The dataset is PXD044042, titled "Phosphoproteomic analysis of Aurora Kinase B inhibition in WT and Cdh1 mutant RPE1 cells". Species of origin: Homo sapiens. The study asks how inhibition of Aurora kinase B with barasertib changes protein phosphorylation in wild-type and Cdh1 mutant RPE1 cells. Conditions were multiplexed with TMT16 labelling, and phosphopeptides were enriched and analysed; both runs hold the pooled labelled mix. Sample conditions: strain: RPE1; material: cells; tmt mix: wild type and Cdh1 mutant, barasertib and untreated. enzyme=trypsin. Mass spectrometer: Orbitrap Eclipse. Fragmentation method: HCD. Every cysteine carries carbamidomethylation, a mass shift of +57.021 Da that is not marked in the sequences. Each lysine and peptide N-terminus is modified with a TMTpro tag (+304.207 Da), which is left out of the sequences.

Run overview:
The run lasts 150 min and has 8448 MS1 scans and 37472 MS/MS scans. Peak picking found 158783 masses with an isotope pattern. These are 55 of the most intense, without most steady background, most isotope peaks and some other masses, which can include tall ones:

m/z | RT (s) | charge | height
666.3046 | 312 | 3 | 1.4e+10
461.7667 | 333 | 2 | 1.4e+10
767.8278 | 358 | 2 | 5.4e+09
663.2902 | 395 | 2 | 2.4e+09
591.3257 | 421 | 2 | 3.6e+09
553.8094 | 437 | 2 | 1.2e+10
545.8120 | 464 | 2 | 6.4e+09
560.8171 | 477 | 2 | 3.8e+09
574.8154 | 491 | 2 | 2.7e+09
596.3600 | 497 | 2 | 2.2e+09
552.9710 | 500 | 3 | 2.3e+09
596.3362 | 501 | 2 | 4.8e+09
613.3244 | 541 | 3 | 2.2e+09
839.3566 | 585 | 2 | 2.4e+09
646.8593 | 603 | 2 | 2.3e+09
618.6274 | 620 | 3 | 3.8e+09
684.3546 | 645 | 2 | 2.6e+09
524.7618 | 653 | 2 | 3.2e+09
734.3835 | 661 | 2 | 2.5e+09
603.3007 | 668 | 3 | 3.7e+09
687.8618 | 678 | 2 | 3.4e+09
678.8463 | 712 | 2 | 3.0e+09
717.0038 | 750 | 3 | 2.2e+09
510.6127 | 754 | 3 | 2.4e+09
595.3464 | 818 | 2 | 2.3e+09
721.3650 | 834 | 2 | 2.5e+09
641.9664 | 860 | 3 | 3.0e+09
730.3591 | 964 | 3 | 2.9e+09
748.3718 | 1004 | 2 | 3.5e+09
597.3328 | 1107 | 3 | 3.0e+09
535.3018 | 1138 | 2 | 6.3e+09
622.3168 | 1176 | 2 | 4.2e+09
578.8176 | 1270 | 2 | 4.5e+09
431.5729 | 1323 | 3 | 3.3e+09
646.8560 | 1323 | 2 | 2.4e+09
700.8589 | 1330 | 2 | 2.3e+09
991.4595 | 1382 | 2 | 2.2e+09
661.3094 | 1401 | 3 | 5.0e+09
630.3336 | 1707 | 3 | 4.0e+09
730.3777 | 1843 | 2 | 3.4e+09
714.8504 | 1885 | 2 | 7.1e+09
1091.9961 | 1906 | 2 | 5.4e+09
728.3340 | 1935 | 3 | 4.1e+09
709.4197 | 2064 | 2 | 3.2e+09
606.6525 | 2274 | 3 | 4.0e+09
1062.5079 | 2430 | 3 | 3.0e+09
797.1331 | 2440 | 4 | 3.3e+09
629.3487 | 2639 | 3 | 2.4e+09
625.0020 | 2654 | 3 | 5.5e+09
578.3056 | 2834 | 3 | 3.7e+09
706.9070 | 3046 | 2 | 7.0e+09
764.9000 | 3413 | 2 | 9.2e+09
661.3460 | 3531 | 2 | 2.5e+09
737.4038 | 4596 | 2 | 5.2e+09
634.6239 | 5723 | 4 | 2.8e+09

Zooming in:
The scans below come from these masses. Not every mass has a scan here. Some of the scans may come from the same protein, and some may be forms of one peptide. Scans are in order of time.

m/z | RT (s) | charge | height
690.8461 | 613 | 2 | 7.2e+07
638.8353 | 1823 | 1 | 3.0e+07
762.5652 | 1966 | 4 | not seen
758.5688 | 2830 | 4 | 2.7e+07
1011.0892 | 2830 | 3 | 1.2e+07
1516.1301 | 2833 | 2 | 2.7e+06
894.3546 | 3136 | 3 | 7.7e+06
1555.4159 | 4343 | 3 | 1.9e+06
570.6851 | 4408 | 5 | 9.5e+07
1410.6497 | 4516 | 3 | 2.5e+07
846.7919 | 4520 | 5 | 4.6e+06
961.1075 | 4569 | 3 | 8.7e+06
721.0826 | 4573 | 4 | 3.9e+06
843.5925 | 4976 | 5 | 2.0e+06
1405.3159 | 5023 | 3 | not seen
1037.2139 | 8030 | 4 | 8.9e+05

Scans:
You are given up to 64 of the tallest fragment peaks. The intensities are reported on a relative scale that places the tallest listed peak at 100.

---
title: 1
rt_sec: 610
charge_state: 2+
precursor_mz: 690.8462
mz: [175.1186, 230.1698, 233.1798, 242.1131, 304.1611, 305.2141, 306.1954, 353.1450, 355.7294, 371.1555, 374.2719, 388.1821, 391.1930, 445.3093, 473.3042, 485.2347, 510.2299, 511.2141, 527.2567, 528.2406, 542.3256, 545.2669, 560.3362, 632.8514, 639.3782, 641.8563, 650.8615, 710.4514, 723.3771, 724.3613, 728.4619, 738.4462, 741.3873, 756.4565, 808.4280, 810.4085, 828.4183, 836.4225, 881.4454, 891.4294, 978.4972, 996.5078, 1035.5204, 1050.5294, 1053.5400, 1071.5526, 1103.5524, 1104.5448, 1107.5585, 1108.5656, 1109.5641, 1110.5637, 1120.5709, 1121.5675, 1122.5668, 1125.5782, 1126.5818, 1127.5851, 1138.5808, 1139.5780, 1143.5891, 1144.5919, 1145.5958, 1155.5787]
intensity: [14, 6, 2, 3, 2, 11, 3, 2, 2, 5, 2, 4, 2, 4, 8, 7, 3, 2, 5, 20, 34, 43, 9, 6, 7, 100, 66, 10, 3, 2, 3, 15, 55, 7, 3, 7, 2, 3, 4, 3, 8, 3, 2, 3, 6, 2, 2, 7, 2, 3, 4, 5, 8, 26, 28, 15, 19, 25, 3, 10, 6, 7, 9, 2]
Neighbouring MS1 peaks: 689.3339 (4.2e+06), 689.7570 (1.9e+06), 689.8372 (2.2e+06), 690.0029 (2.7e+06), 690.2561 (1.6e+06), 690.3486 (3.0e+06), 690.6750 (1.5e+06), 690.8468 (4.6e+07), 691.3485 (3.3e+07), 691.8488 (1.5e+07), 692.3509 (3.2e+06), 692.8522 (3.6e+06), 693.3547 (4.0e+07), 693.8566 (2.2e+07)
Peaks accounted for: y1 175.1186; y2 304.1611; y3 391.1930; y5 545.2669; y7 741.3873; b2 473.3042; b5 836.4225; y5-H2O 527.2567; y5-NH3 528.2406; y7-H2O 723.3771; y7-NH3 724.3613; y8-H3PO4 810.4085; y9-H3PO4 881.4454; b3-H3PO4 542.3256; b4-H3PO4 639.3782; b5-H3PO4 738.4462; a1 374.2719; a2 445.3093; a5 808.4280; prec-H3PO4 2+ 641.8563; PGS internal 242.1131; PGSE internal 371.1555; cleaved tag 305.2141
Top hit: PAS[+79.9663]PVPGSER
Probability correct: 99%
Protein: GAS2-like protein 1 (GAS2L1, Q99501)

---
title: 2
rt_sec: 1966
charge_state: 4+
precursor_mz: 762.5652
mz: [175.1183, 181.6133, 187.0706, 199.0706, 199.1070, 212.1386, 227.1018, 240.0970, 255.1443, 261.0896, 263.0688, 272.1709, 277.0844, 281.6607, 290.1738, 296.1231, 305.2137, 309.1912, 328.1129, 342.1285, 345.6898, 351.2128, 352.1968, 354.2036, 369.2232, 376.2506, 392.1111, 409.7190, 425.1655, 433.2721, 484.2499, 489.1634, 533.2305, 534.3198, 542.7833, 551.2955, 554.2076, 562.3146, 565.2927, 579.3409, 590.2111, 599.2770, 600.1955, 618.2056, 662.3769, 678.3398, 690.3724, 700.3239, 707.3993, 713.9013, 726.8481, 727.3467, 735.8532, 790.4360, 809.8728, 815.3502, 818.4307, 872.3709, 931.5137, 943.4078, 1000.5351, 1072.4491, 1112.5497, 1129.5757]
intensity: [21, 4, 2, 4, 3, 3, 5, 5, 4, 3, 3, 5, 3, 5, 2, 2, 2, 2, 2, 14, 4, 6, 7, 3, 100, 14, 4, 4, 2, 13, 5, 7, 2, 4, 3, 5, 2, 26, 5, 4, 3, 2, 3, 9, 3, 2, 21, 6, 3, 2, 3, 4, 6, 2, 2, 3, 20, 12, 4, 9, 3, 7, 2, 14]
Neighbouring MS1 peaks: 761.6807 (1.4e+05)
Peaks accounted for: y1 175.1183; y2 272.1709; y3 369.2232; y4 484.2499; y5 599.2770; y6 700.3239; y7 815.3502; y8 872.3709; y9 943.4078; y10 1072.4491; b1 376.2506; b2 433.2721; b3 562.3146; b4 690.3724; b5 818.4307; b6 931.5137; y2-NH3 255.1443; y3-H2O 351.2128; y3-NH3 352.1968; b7-H3PO4 1000.5351; b8-H3PO4 1129.5757; a3 534.3198; a4 662.3769; a5 790.4360; GE internal 187.0706; EP-CO internal 199.1070; EP internal 227.1018; ME internal 261.0896; EM[+15.9949] internal 277.0844; DDP internal 328.1129; PED internal 342.1285; DDPP internal 425.1655; cleaved tag 305.2137
Top hit: AGEQQLS[+79.9663]EPEDMEM[+15.9949]EAGDTDDPPR
Probability correct: 55%
Runners-up: AGEQQLS[+79.9663]EPEDM[+15.9949]EMEAGDTDDPPR (confidence 45%)
The site of the modification is ambiguous.
Protein: Ubiquitin carboxyl-terminal hydrolase 7 (USP7, Q93009)

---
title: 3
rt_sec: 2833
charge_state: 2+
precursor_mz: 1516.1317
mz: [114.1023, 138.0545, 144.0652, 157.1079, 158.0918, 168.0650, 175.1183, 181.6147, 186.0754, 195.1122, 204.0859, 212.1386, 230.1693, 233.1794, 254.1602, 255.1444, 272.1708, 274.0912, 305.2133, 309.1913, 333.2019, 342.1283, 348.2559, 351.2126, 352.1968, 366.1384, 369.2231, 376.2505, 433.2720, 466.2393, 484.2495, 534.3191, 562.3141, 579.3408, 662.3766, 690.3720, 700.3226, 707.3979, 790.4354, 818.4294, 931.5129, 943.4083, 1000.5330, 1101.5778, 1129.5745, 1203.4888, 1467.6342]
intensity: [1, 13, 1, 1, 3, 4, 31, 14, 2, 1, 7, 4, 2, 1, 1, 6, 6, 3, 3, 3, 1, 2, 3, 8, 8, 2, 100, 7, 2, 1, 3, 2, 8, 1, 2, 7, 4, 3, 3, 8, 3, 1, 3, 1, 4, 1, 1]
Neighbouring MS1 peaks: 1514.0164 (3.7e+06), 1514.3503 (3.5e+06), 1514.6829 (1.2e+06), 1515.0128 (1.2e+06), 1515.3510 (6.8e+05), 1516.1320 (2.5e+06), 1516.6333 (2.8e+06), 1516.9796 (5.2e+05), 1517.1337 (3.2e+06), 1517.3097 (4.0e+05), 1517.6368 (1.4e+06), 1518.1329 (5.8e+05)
Peaks accounted for: y1 175.1183; y2 272.1708; y3 369.2231; y4 484.2495; y6 700.3226; y9 943.4083; y11 1203.4888; b1 376.2505; b2 433.2720; b3 562.3141; b4 690.3720; b5 818.4294; b6 931.5129; y1-H2O 157.1079; y1-NH3 158.0918; y2-H2O 254.1602; y2-NH3 255.1444; y3-H2O 351.2126; y3-NH3 352.1968; y4-H2O 466.2393; b7-H3PO4 1000.5330; b8-H3PO4 1129.5745; a1 348.2559; a3 534.3191; a4 662.3766; a5 790.4354; PP internal 195.1122; PED internal 342.1283; cleaved tag 305.2133
Top hit: AGEQQLS[+79.9663]EPEDMEMEAGDTDDPPR
Probability correct: 99%
Protein: Ubiquitin carboxyl-terminal hydrolase 7 (USP7, Q93009)

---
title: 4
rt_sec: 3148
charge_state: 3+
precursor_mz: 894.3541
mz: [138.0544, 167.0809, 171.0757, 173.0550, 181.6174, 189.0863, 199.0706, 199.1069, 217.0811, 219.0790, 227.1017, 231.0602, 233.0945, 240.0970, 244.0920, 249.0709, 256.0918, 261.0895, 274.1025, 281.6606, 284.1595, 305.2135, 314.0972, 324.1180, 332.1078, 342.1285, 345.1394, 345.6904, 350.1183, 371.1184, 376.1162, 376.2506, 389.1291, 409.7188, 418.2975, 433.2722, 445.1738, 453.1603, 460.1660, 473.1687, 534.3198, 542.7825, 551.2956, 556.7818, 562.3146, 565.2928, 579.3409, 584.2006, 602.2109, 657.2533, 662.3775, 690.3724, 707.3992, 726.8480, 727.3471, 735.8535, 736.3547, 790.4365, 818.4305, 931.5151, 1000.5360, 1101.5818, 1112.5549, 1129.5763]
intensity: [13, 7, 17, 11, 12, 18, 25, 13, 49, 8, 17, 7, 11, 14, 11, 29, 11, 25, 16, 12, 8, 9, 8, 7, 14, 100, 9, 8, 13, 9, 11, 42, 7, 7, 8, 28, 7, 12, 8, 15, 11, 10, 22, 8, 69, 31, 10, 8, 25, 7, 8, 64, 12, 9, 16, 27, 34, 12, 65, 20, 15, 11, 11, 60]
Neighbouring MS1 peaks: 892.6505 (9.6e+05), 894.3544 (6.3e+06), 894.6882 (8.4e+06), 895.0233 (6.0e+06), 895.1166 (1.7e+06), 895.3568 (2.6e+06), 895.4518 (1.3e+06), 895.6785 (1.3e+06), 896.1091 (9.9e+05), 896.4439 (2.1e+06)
Compared with scan 3, this peptide measures about 350.21 Da lighter. Recurring here: scan 3's b1, b2, b3, b4, b5 and b6. Shifted by that mass: that scan's y6 to 350.1183 (y3 here).
Peaks accounted for: y2 249.0709; y3 350.1183; b1 376.2506; b2 433.2722; b3 562.3146; b4 690.3724; b5 818.4305; b6 931.5151; y2-H2O 231.0602; y3-H2O 332.1078; b7-H3PO4 1000.5360; b8-H3PO4 1129.5763; a3 534.3198; a4 662.3775; a5 790.4365; AGD internal 244.0920; GDT-H2O internal 256.0918; GDT internal 274.1025; PED-H2O internal 324.1180; PED internal 342.1285; AGDT internal 345.1394; EDM internal 376.1162; GDTD internal 389.1291; PEDM internal 473.1687; PEDME internal 602.2109; cleaved tag 305.2135
Top hit: AGEQQLS[+79.9663]EPEDMEMEAGDTDD
Probability correct: 99%
Protein: Ubiquitin carboxyl-terminal hydrolase 7 (USP7, Q93009)

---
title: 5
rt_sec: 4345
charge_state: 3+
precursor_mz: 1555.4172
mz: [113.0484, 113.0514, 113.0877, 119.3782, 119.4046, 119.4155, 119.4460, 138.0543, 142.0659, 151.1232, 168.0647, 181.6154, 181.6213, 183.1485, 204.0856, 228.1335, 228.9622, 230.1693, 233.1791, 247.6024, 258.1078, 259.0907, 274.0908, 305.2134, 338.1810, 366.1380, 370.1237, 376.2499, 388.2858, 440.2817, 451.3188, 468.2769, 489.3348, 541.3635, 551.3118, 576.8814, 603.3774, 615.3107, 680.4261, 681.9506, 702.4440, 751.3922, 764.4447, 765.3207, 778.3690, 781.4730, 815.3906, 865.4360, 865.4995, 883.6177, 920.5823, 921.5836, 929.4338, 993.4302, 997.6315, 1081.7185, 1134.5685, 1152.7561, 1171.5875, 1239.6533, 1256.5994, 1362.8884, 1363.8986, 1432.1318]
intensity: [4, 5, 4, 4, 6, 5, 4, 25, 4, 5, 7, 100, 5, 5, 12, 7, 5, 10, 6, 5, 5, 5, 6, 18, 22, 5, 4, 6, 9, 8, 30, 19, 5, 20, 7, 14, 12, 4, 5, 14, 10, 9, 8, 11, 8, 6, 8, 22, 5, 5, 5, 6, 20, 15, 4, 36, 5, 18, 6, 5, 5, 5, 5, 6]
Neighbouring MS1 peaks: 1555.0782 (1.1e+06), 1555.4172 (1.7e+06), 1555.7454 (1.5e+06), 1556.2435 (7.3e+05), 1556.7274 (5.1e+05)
Peaks accounted for: y1 451.3188; y2 883.6177; y4 1081.7185; y4 2+ 541.3635; y5 1152.7561; y5 2+ 576.8814; y7 1362.8884; y7 2+ 681.9506; b1 468.2769; b2 615.3107; b4 815.3906; b5 929.4338; b2-CH4SO 551.3118; b4-CH4SO 751.3922; b5-CH4SO 865.4360; a1 440.2817; AGV internal 228.1335; APTK internal 702.4440; cleaved tag 305.2134; y7 isotope 1363.8986
Top hit: YM[+15.9949]AENPT[+79.9663]AGVVQEEEEDNLEYDSDGNPIAPTKK with an M+2 precursor
Probability correct: 50%
Runners-up: YM[+15.9949]AENPTAGVVQEEEEDNLEYDS[+79.9663]DGNPIAPTKK with an M+2 precursor (confidence 30%); YM[+15.9949]AENPTAGVVQEEEEDNLEY[+79.9663]DSDGNPIAPTKK with an M+2 precursor (confidence 5%)
The site of the modification is ambiguous.
Protein: ATP-dependent RNA helicase DDX42 (DDX42, Q86XP3)

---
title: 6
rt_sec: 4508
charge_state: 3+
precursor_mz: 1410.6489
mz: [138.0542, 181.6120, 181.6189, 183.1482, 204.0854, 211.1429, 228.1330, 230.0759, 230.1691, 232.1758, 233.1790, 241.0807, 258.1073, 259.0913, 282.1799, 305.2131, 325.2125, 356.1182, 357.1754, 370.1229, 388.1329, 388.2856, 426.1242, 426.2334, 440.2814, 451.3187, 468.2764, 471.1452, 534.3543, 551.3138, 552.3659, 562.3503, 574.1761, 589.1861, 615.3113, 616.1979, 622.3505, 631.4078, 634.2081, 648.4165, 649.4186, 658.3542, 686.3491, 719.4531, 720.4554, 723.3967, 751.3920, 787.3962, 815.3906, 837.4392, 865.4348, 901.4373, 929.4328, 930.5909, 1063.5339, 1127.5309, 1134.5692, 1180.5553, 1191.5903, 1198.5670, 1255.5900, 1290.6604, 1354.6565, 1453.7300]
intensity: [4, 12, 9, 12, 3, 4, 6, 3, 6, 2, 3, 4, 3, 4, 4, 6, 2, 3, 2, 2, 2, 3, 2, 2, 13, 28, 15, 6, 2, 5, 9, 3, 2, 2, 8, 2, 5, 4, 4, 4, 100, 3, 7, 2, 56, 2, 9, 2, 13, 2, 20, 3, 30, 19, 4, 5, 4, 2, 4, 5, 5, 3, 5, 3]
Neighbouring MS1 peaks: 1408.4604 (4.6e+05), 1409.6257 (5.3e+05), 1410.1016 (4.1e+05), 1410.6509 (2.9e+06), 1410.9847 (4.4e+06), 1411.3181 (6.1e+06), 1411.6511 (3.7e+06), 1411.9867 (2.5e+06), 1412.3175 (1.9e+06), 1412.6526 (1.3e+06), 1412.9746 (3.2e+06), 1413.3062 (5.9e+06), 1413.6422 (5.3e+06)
Peaks accounted for: y1 451.3187; y2 552.3659; y3 649.4186; y3 2+ 325.2125; y4 720.4554; y6 930.5909; b1 468.2764; b2 615.3113; b3 686.3491; b4 815.3906; b5 929.4328; b7 1127.5309; b8 1198.5670; b9 1255.5900; b10 1354.6565; b11 1453.7300; y2-H2O 534.3543; y3-H2O 631.4078; b2-CH4SO 551.3138; b3-CH4SO 622.3505; b4-CH4SO 751.3920; b5-CH4SO 865.4348; b7-CH4SO 1063.5339; b8-CH4SO 1134.5692; b8-H2O 1180.5553; b9-CH4SO 1191.5903; b10-CH4SO 1290.6604; a1 440.2814; a3 658.3542; a4 787.3962; a5 901.4373; PI-CO internal 183.1482; PI internal 211.1429; VQ internal 228.1330; DN internal 230.0759; EE-H2O internal 241.0807; QE internal 258.1073; EE internal 259.0913; PIA internal 282.1799; VQE internal 357.1754; EEE-H2O internal 370.1229; EEE internal 388.1329; PTAGV internal 426.2334; cleaved tag 305.2131
Top hit: YM[+15.9949]AENPTAGVVQEEEEDNLEYDS[+79.9663]DGNPIAPTK
Probability correct: 75%
Runners-up: YM[+15.9949]AENPTAGVVQEEEEDNLEY[+79.9663]DSDGNPIAPTK (confidence 15%)
The site of the modification is ambiguous.
Protein: ATP-dependent RNA helicase DDX42 (DDX42, Q86XP3)

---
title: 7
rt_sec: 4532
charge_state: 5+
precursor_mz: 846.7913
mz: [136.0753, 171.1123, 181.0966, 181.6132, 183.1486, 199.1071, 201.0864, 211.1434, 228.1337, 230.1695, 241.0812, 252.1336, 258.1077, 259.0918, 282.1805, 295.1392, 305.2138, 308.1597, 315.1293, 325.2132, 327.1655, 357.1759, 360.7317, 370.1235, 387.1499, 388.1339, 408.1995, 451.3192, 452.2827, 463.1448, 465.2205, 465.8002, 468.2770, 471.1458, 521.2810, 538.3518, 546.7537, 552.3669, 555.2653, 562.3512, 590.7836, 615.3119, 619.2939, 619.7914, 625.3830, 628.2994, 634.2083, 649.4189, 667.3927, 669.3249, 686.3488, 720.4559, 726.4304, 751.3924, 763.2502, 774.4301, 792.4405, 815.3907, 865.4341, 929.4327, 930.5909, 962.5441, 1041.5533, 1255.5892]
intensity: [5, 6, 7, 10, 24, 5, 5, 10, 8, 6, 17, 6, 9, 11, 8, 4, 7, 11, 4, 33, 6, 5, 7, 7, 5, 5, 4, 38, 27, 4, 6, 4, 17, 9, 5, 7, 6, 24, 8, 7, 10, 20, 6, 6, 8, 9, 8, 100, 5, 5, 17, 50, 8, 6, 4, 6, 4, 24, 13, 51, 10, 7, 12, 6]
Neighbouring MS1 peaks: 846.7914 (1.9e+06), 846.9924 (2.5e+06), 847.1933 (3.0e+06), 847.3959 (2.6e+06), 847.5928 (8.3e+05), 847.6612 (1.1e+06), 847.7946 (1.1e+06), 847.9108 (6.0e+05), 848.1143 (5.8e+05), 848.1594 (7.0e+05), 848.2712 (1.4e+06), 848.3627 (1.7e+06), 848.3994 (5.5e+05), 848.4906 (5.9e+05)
Peaks accounted for: y1 451.3192; y2 552.3669; y3 649.4189; y3 2+ 325.2132; y4 720.4559; y4 2+ 360.7317; y6 930.5909; y6 2+ 465.8002; b1 468.2770; b2 615.3119; b3 686.3488; b4 815.3907; b5 929.4327; b4-CH4SO 751.3924; b5-CH4SO 865.4341; PT-CO internal 171.1123; PT-H2O internal 181.0966; PI-CO internal 183.1486; PT internal 199.1071; AE internal 201.0864; PI internal 211.1434; VQ internal 228.1337; EE-H2O internal 241.0812; QE internal 258.1077; EE internal 259.0918; PIA internal 282.1805; AEN internal 315.1293; VQE internal 357.1759; EEE-H2O internal 370.1235; QEE internal 387.1499; EEE internal 388.1339; Y immonium 136.0753; cleaved tag 305.2138
Top hit: YM[+15.9949]AENPT[+79.9663]AGVVQEEEEDNLEYDSDGNPIAPTK
Probability correct: 60%
Runners-up: YM[+15.9949]AENPTAGVVQEEEEDNLEYDS[+79.9663]DGNPIAPTK (confidence 20%); YM[+15.9949]AENPTAGVVQEEEEDNLEY[+79.9663]DSDGNPIAPTK (confidence 10%)
The site of the modification is ambiguous.
Protein: ATP-dependent RNA helicase DDX42 (DDX42, Q86XP3)

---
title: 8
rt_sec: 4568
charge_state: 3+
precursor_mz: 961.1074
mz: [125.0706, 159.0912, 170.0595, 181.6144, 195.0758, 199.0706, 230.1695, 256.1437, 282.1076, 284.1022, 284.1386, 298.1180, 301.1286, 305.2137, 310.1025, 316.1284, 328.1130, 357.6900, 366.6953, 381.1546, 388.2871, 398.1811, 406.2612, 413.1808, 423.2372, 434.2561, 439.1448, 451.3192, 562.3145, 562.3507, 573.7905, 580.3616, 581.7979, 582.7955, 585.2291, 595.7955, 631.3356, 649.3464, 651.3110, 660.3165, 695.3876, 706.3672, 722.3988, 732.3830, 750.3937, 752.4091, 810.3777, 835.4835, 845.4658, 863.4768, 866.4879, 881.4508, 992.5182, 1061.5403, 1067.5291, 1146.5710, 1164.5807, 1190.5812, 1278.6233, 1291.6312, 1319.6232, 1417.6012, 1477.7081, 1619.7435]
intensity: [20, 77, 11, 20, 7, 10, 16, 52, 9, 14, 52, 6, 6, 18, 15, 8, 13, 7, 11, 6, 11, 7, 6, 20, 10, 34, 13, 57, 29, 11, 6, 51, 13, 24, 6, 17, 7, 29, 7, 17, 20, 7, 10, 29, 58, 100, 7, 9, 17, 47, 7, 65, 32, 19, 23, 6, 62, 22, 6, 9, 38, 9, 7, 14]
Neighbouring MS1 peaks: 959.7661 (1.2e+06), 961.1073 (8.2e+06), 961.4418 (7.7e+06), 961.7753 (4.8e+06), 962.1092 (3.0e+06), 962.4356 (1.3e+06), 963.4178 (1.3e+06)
Peaks accounted for: y1 451.3192; y2 580.3616; y3 695.3876; y4 752.4091; y5 881.4508; y6 1067.5291; y7 1164.5807; y7 2+ 582.7955; y8 1278.6233; b1 434.2561; b2 562.3145; b3 649.3464; b4 750.3937; b5 863.4768; b6 992.5182; b9 1417.6012; y2-H2O 562.3507; y7-H2O 1146.5710; y7-H2O 2+ 573.7905; b3-H2O 631.3356; b4-H2O 732.3830; b5-H2O 845.4658; b7-H3PO4 1061.5403; b8-H3PO4 1190.5812; b9-H3PO4 1319.6232; b11-H3PO4 1619.7435; a1 406.2612; a4 722.3988; a5 835.4835; PW-CO internal 256.1437; PW internal 284.1386; EW-H2O internal 298.1180; WN internal 301.1286; EW internal 316.1284; WNP internal 398.1811; PWE internal 413.1808; PWEGD internal 585.2291; W immonium 159.0912; cleaved tag 305.2137
Top hit: EQSTLES[+79.9663]EEWNPWEGDEK
Probability correct: 99%
Protein: Ribitol-5-phosphate xylosyltransferase 1 (RXYLT1, Q9Y2B1)

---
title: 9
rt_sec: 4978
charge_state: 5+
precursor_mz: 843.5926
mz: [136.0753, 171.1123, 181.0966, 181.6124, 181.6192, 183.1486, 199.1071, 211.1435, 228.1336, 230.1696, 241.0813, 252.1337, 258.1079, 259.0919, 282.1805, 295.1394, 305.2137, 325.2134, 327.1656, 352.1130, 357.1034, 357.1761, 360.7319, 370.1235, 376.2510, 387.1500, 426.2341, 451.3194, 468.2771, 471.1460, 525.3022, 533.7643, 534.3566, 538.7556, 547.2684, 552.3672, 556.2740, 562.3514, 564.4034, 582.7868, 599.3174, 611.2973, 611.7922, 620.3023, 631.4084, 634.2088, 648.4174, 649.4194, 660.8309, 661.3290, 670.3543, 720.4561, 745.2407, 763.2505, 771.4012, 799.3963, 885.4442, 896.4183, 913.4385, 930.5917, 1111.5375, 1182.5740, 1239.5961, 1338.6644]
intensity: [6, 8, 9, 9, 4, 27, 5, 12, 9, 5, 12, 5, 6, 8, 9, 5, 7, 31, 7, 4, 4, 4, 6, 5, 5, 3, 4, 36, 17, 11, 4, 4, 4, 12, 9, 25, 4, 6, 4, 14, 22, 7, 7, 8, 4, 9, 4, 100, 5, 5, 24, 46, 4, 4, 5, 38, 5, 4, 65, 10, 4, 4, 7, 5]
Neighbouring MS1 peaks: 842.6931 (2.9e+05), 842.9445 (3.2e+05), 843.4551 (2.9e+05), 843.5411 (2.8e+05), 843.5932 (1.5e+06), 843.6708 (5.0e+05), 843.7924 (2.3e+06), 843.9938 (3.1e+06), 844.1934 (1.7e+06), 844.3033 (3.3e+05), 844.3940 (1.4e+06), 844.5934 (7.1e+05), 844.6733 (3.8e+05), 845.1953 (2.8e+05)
Peaks accounted for: y1 451.3194; y2 552.3672; y3 649.4194; y3 2+ 325.2134; y4 720.4561; y4 2+ 360.7319; y6 930.5917; b1 468.2771; b2 599.3174; b3 670.3543; b4 799.3963; b5 913.4385; b7 1111.5375; b8 1182.5740; b9 1239.5961; b10 1338.6644; y2-H2O 534.3566; y3-H2O 631.4084; b5-NH3 896.4183; a4 771.4012; a5 885.4442; PT-CO internal 171.1123; PT-H2O internal 181.0966; PI-CO internal 183.1486; PT internal 199.1071; PI internal 211.1435; VQ internal 228.1336; EE-H2O internal 241.0813; QE internal 258.1079; EE internal 259.0919; PIA internal 282.1805; PTAG internal 327.1656; VQE internal 357.1761; QEE internal 387.1500; PTAGV internal 426.2341; PTAGVV internal 525.3022; Y immonium 136.0753; cleaved tag 305.2137
Top hit: YMAENPTAGVVQEEEEDNLEYDS[+79.9663]DGNPIAPTK
Probability correct: 80%
Runners-up: YMAENPTAGVVQEEEEDNLEY[+79.9663]DSDGNPIAPTK (confidence 10%)
The site of the modification is ambiguous.
Protein: ATP-dependent RNA helicase DDX42 (DDX42, Q86XP3)

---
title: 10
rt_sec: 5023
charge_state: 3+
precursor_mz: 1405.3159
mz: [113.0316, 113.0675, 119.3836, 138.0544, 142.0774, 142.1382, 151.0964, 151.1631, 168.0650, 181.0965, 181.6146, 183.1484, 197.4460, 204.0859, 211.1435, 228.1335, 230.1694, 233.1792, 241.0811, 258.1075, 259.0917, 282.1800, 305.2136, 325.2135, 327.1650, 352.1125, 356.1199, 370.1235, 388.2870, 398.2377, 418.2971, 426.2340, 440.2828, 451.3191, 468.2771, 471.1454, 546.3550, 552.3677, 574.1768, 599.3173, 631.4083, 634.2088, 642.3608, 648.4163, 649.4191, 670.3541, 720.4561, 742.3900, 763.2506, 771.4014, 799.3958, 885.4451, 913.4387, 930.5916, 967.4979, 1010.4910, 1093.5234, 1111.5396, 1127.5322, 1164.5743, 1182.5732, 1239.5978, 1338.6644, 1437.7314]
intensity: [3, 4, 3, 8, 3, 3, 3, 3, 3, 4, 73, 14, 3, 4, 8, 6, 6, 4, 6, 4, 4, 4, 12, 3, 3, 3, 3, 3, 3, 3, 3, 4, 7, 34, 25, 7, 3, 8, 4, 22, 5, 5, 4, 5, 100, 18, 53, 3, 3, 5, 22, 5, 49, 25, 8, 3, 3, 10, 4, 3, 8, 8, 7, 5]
Peaks accounted for: y1 451.3191; y2 552.3677; y3 649.4191; y3 2+ 325.2135; y4 720.4561; y6 930.5916; b1 468.2771; b2 599.3173; b3 670.3541; b4 799.3958; b5 913.4387; b6 1010.4910; b7 1111.5396; b8 1182.5732; b9 1239.5978; b10 1338.6644; b11 1437.7314; y3-H2O 631.4083; b7-H2O 1093.5234; b8-H2O 1164.5743; a1 440.2828; a3 642.3608; a4 771.4014; a5 885.4451; PI-CO internal 183.1484; PI internal 211.1435; VQ internal 228.1335; EE-H2O internal 241.0811; QE internal 258.1075; EE internal 259.0917; PIA internal 282.1800; PTAG internal 327.1650; PTAGV internal 426.2340; cleaved tag 305.2136
Top hit: YMAENPTAGVVQEEEEDNLEYDS[+79.9663]DGNPIAPTK
Probability correct: 80%
Runners-up: YMAENPTAGVVQEEEEDNLEY[+79.9663]DSDGNPIAPTK (confidence 20%)
The site of the modification is ambiguous.
Protein: ATP-dependent RNA helicase DDX42 (DDX42, Q86XP3)

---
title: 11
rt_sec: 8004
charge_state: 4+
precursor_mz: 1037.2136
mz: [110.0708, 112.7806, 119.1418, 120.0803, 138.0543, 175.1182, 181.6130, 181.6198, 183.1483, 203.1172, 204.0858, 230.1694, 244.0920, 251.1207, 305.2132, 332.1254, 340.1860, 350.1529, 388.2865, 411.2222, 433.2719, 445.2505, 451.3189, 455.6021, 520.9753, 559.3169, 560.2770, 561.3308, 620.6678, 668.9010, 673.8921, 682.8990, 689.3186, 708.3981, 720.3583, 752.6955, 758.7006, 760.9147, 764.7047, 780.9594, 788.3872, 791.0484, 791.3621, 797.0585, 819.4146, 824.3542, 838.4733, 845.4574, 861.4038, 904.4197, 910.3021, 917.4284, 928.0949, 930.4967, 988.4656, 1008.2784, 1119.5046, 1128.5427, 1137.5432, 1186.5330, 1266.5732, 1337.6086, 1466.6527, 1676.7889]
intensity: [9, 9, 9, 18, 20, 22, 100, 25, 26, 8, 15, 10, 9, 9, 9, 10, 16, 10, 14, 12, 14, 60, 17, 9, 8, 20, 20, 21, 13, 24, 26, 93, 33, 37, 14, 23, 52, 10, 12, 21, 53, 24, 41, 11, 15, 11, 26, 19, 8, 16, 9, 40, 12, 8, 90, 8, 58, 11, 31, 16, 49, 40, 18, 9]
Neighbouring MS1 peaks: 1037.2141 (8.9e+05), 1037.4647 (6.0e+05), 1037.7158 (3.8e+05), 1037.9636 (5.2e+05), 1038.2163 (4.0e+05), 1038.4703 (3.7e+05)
Peaks accounted for: y1 175.1182; y4 445.2505; y5 560.2770; y6 689.3186; y7 788.3872; y8 917.4284; y9 988.4656; y10 1119.5046; y11 1266.5732; y12 1337.6086; y13 1466.6527; y15 1676.7889; b1 433.2719; b2 561.3308; b3 708.3981; b4 845.4574; b6 2+ 682.8990; b6 3+ 455.6021; b8 2+ 780.9594; b8 3+ 520.9753; b9 2+ 838.4733; b9 3+ 559.3169; b6-H2O 2+ 673.8921; b11-H3PO4 2+ 930.4967; b15-H3PO4 2+ 1186.5330; DQ internal 244.0920; MAE internal 332.1254; PLE internal 340.1860; AFM internal 350.1529; PLEA internal 411.2222; H immonium 110.0708; F immonium 120.0803; cleaved tag 305.2132
Top hit: QQFHSKPVDS[+79.9663]DS[+79.9663]DDDPLEAFMAEVEDQAAR
Probability correct: 98%
Protein: ATP-dependent RNA helicase DDX42 (DDX42, Q86XP3)

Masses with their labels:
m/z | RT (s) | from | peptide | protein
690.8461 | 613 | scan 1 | PAS[+79.9663]PVPGSER | GAS2L1
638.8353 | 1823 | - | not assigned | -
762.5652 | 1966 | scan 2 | AGEQQLS[+79.9663]EPEDMEM[+15.9949]EAGDTDDPPR (site uncertain) | USP7
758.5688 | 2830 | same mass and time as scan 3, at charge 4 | AGEQQLS[+79.9663]EPEDMEMEAGDTDDPPR | USP7
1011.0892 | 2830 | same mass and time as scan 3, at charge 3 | AGEQQLS[+79.9663]EPEDMEMEAGDTDDPPR | USP7
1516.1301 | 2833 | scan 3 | AGEQQLS[+79.9663]EPEDMEMEAGDTDDPPR | USP7
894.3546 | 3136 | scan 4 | AGEQQLS[+79.9663]EPEDMEMEAGDTDD | USP7
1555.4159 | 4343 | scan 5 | YM[+15.9949]AENPT[+79.9663]AGVVQEEEEDNLEYDSDGNPIAPTKK with an M+2 precursor (site uncertain) | DDX42
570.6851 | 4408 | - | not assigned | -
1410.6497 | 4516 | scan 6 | YM[+15.9949]AENPTAGVVQEEEEDNLEYDS[+79.9663]DGNPIAPTK (site uncertain) | DDX42
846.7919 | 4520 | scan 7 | YM[+15.9949]AENPT[+79.9663]AGVVQEEEEDNLEYDSDGNPIAPTK (site uncertain) | DDX42
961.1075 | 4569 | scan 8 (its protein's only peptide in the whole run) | EQSTLES[+79.9663]EEWNPWEGDEK | RXYLT1 (rests on one peptide)
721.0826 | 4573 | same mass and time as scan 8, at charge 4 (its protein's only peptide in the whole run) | EQSTLES[+79.9663]EEWNPWEGDEK | RXYLT1 (rests on one peptide)
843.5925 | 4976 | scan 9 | YMAENPTAGVVQEEEEDNLEYDS[+79.9663]DGNPIAPTK (site uncertain) | DDX42
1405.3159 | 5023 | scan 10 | YMAENPTAGVVQEEEEDNLEYDS[+79.9663]DGNPIAPTK (site uncertain) | DDX42
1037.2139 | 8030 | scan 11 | QQFHSKPVDS[+79.9663]DS[+79.9663]DDDPLEAFMAEVEDQAAR | DDX42

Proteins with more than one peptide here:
- Scans 2, 3 and 4: 2 peptides of Ubiquitin carboxyl-terminal hydrolase 7 (USP7, Q93009). These scans cover residues 12-35 of its 1102 residues.
- Scans 5, 6, 7, 9, 10 and 11: 3 peptides of ATP-dependent RNA helicase DDX42 (DDX42, Q86XP3). These scans cover residues 100-129 and 163-195 of its 938 residues.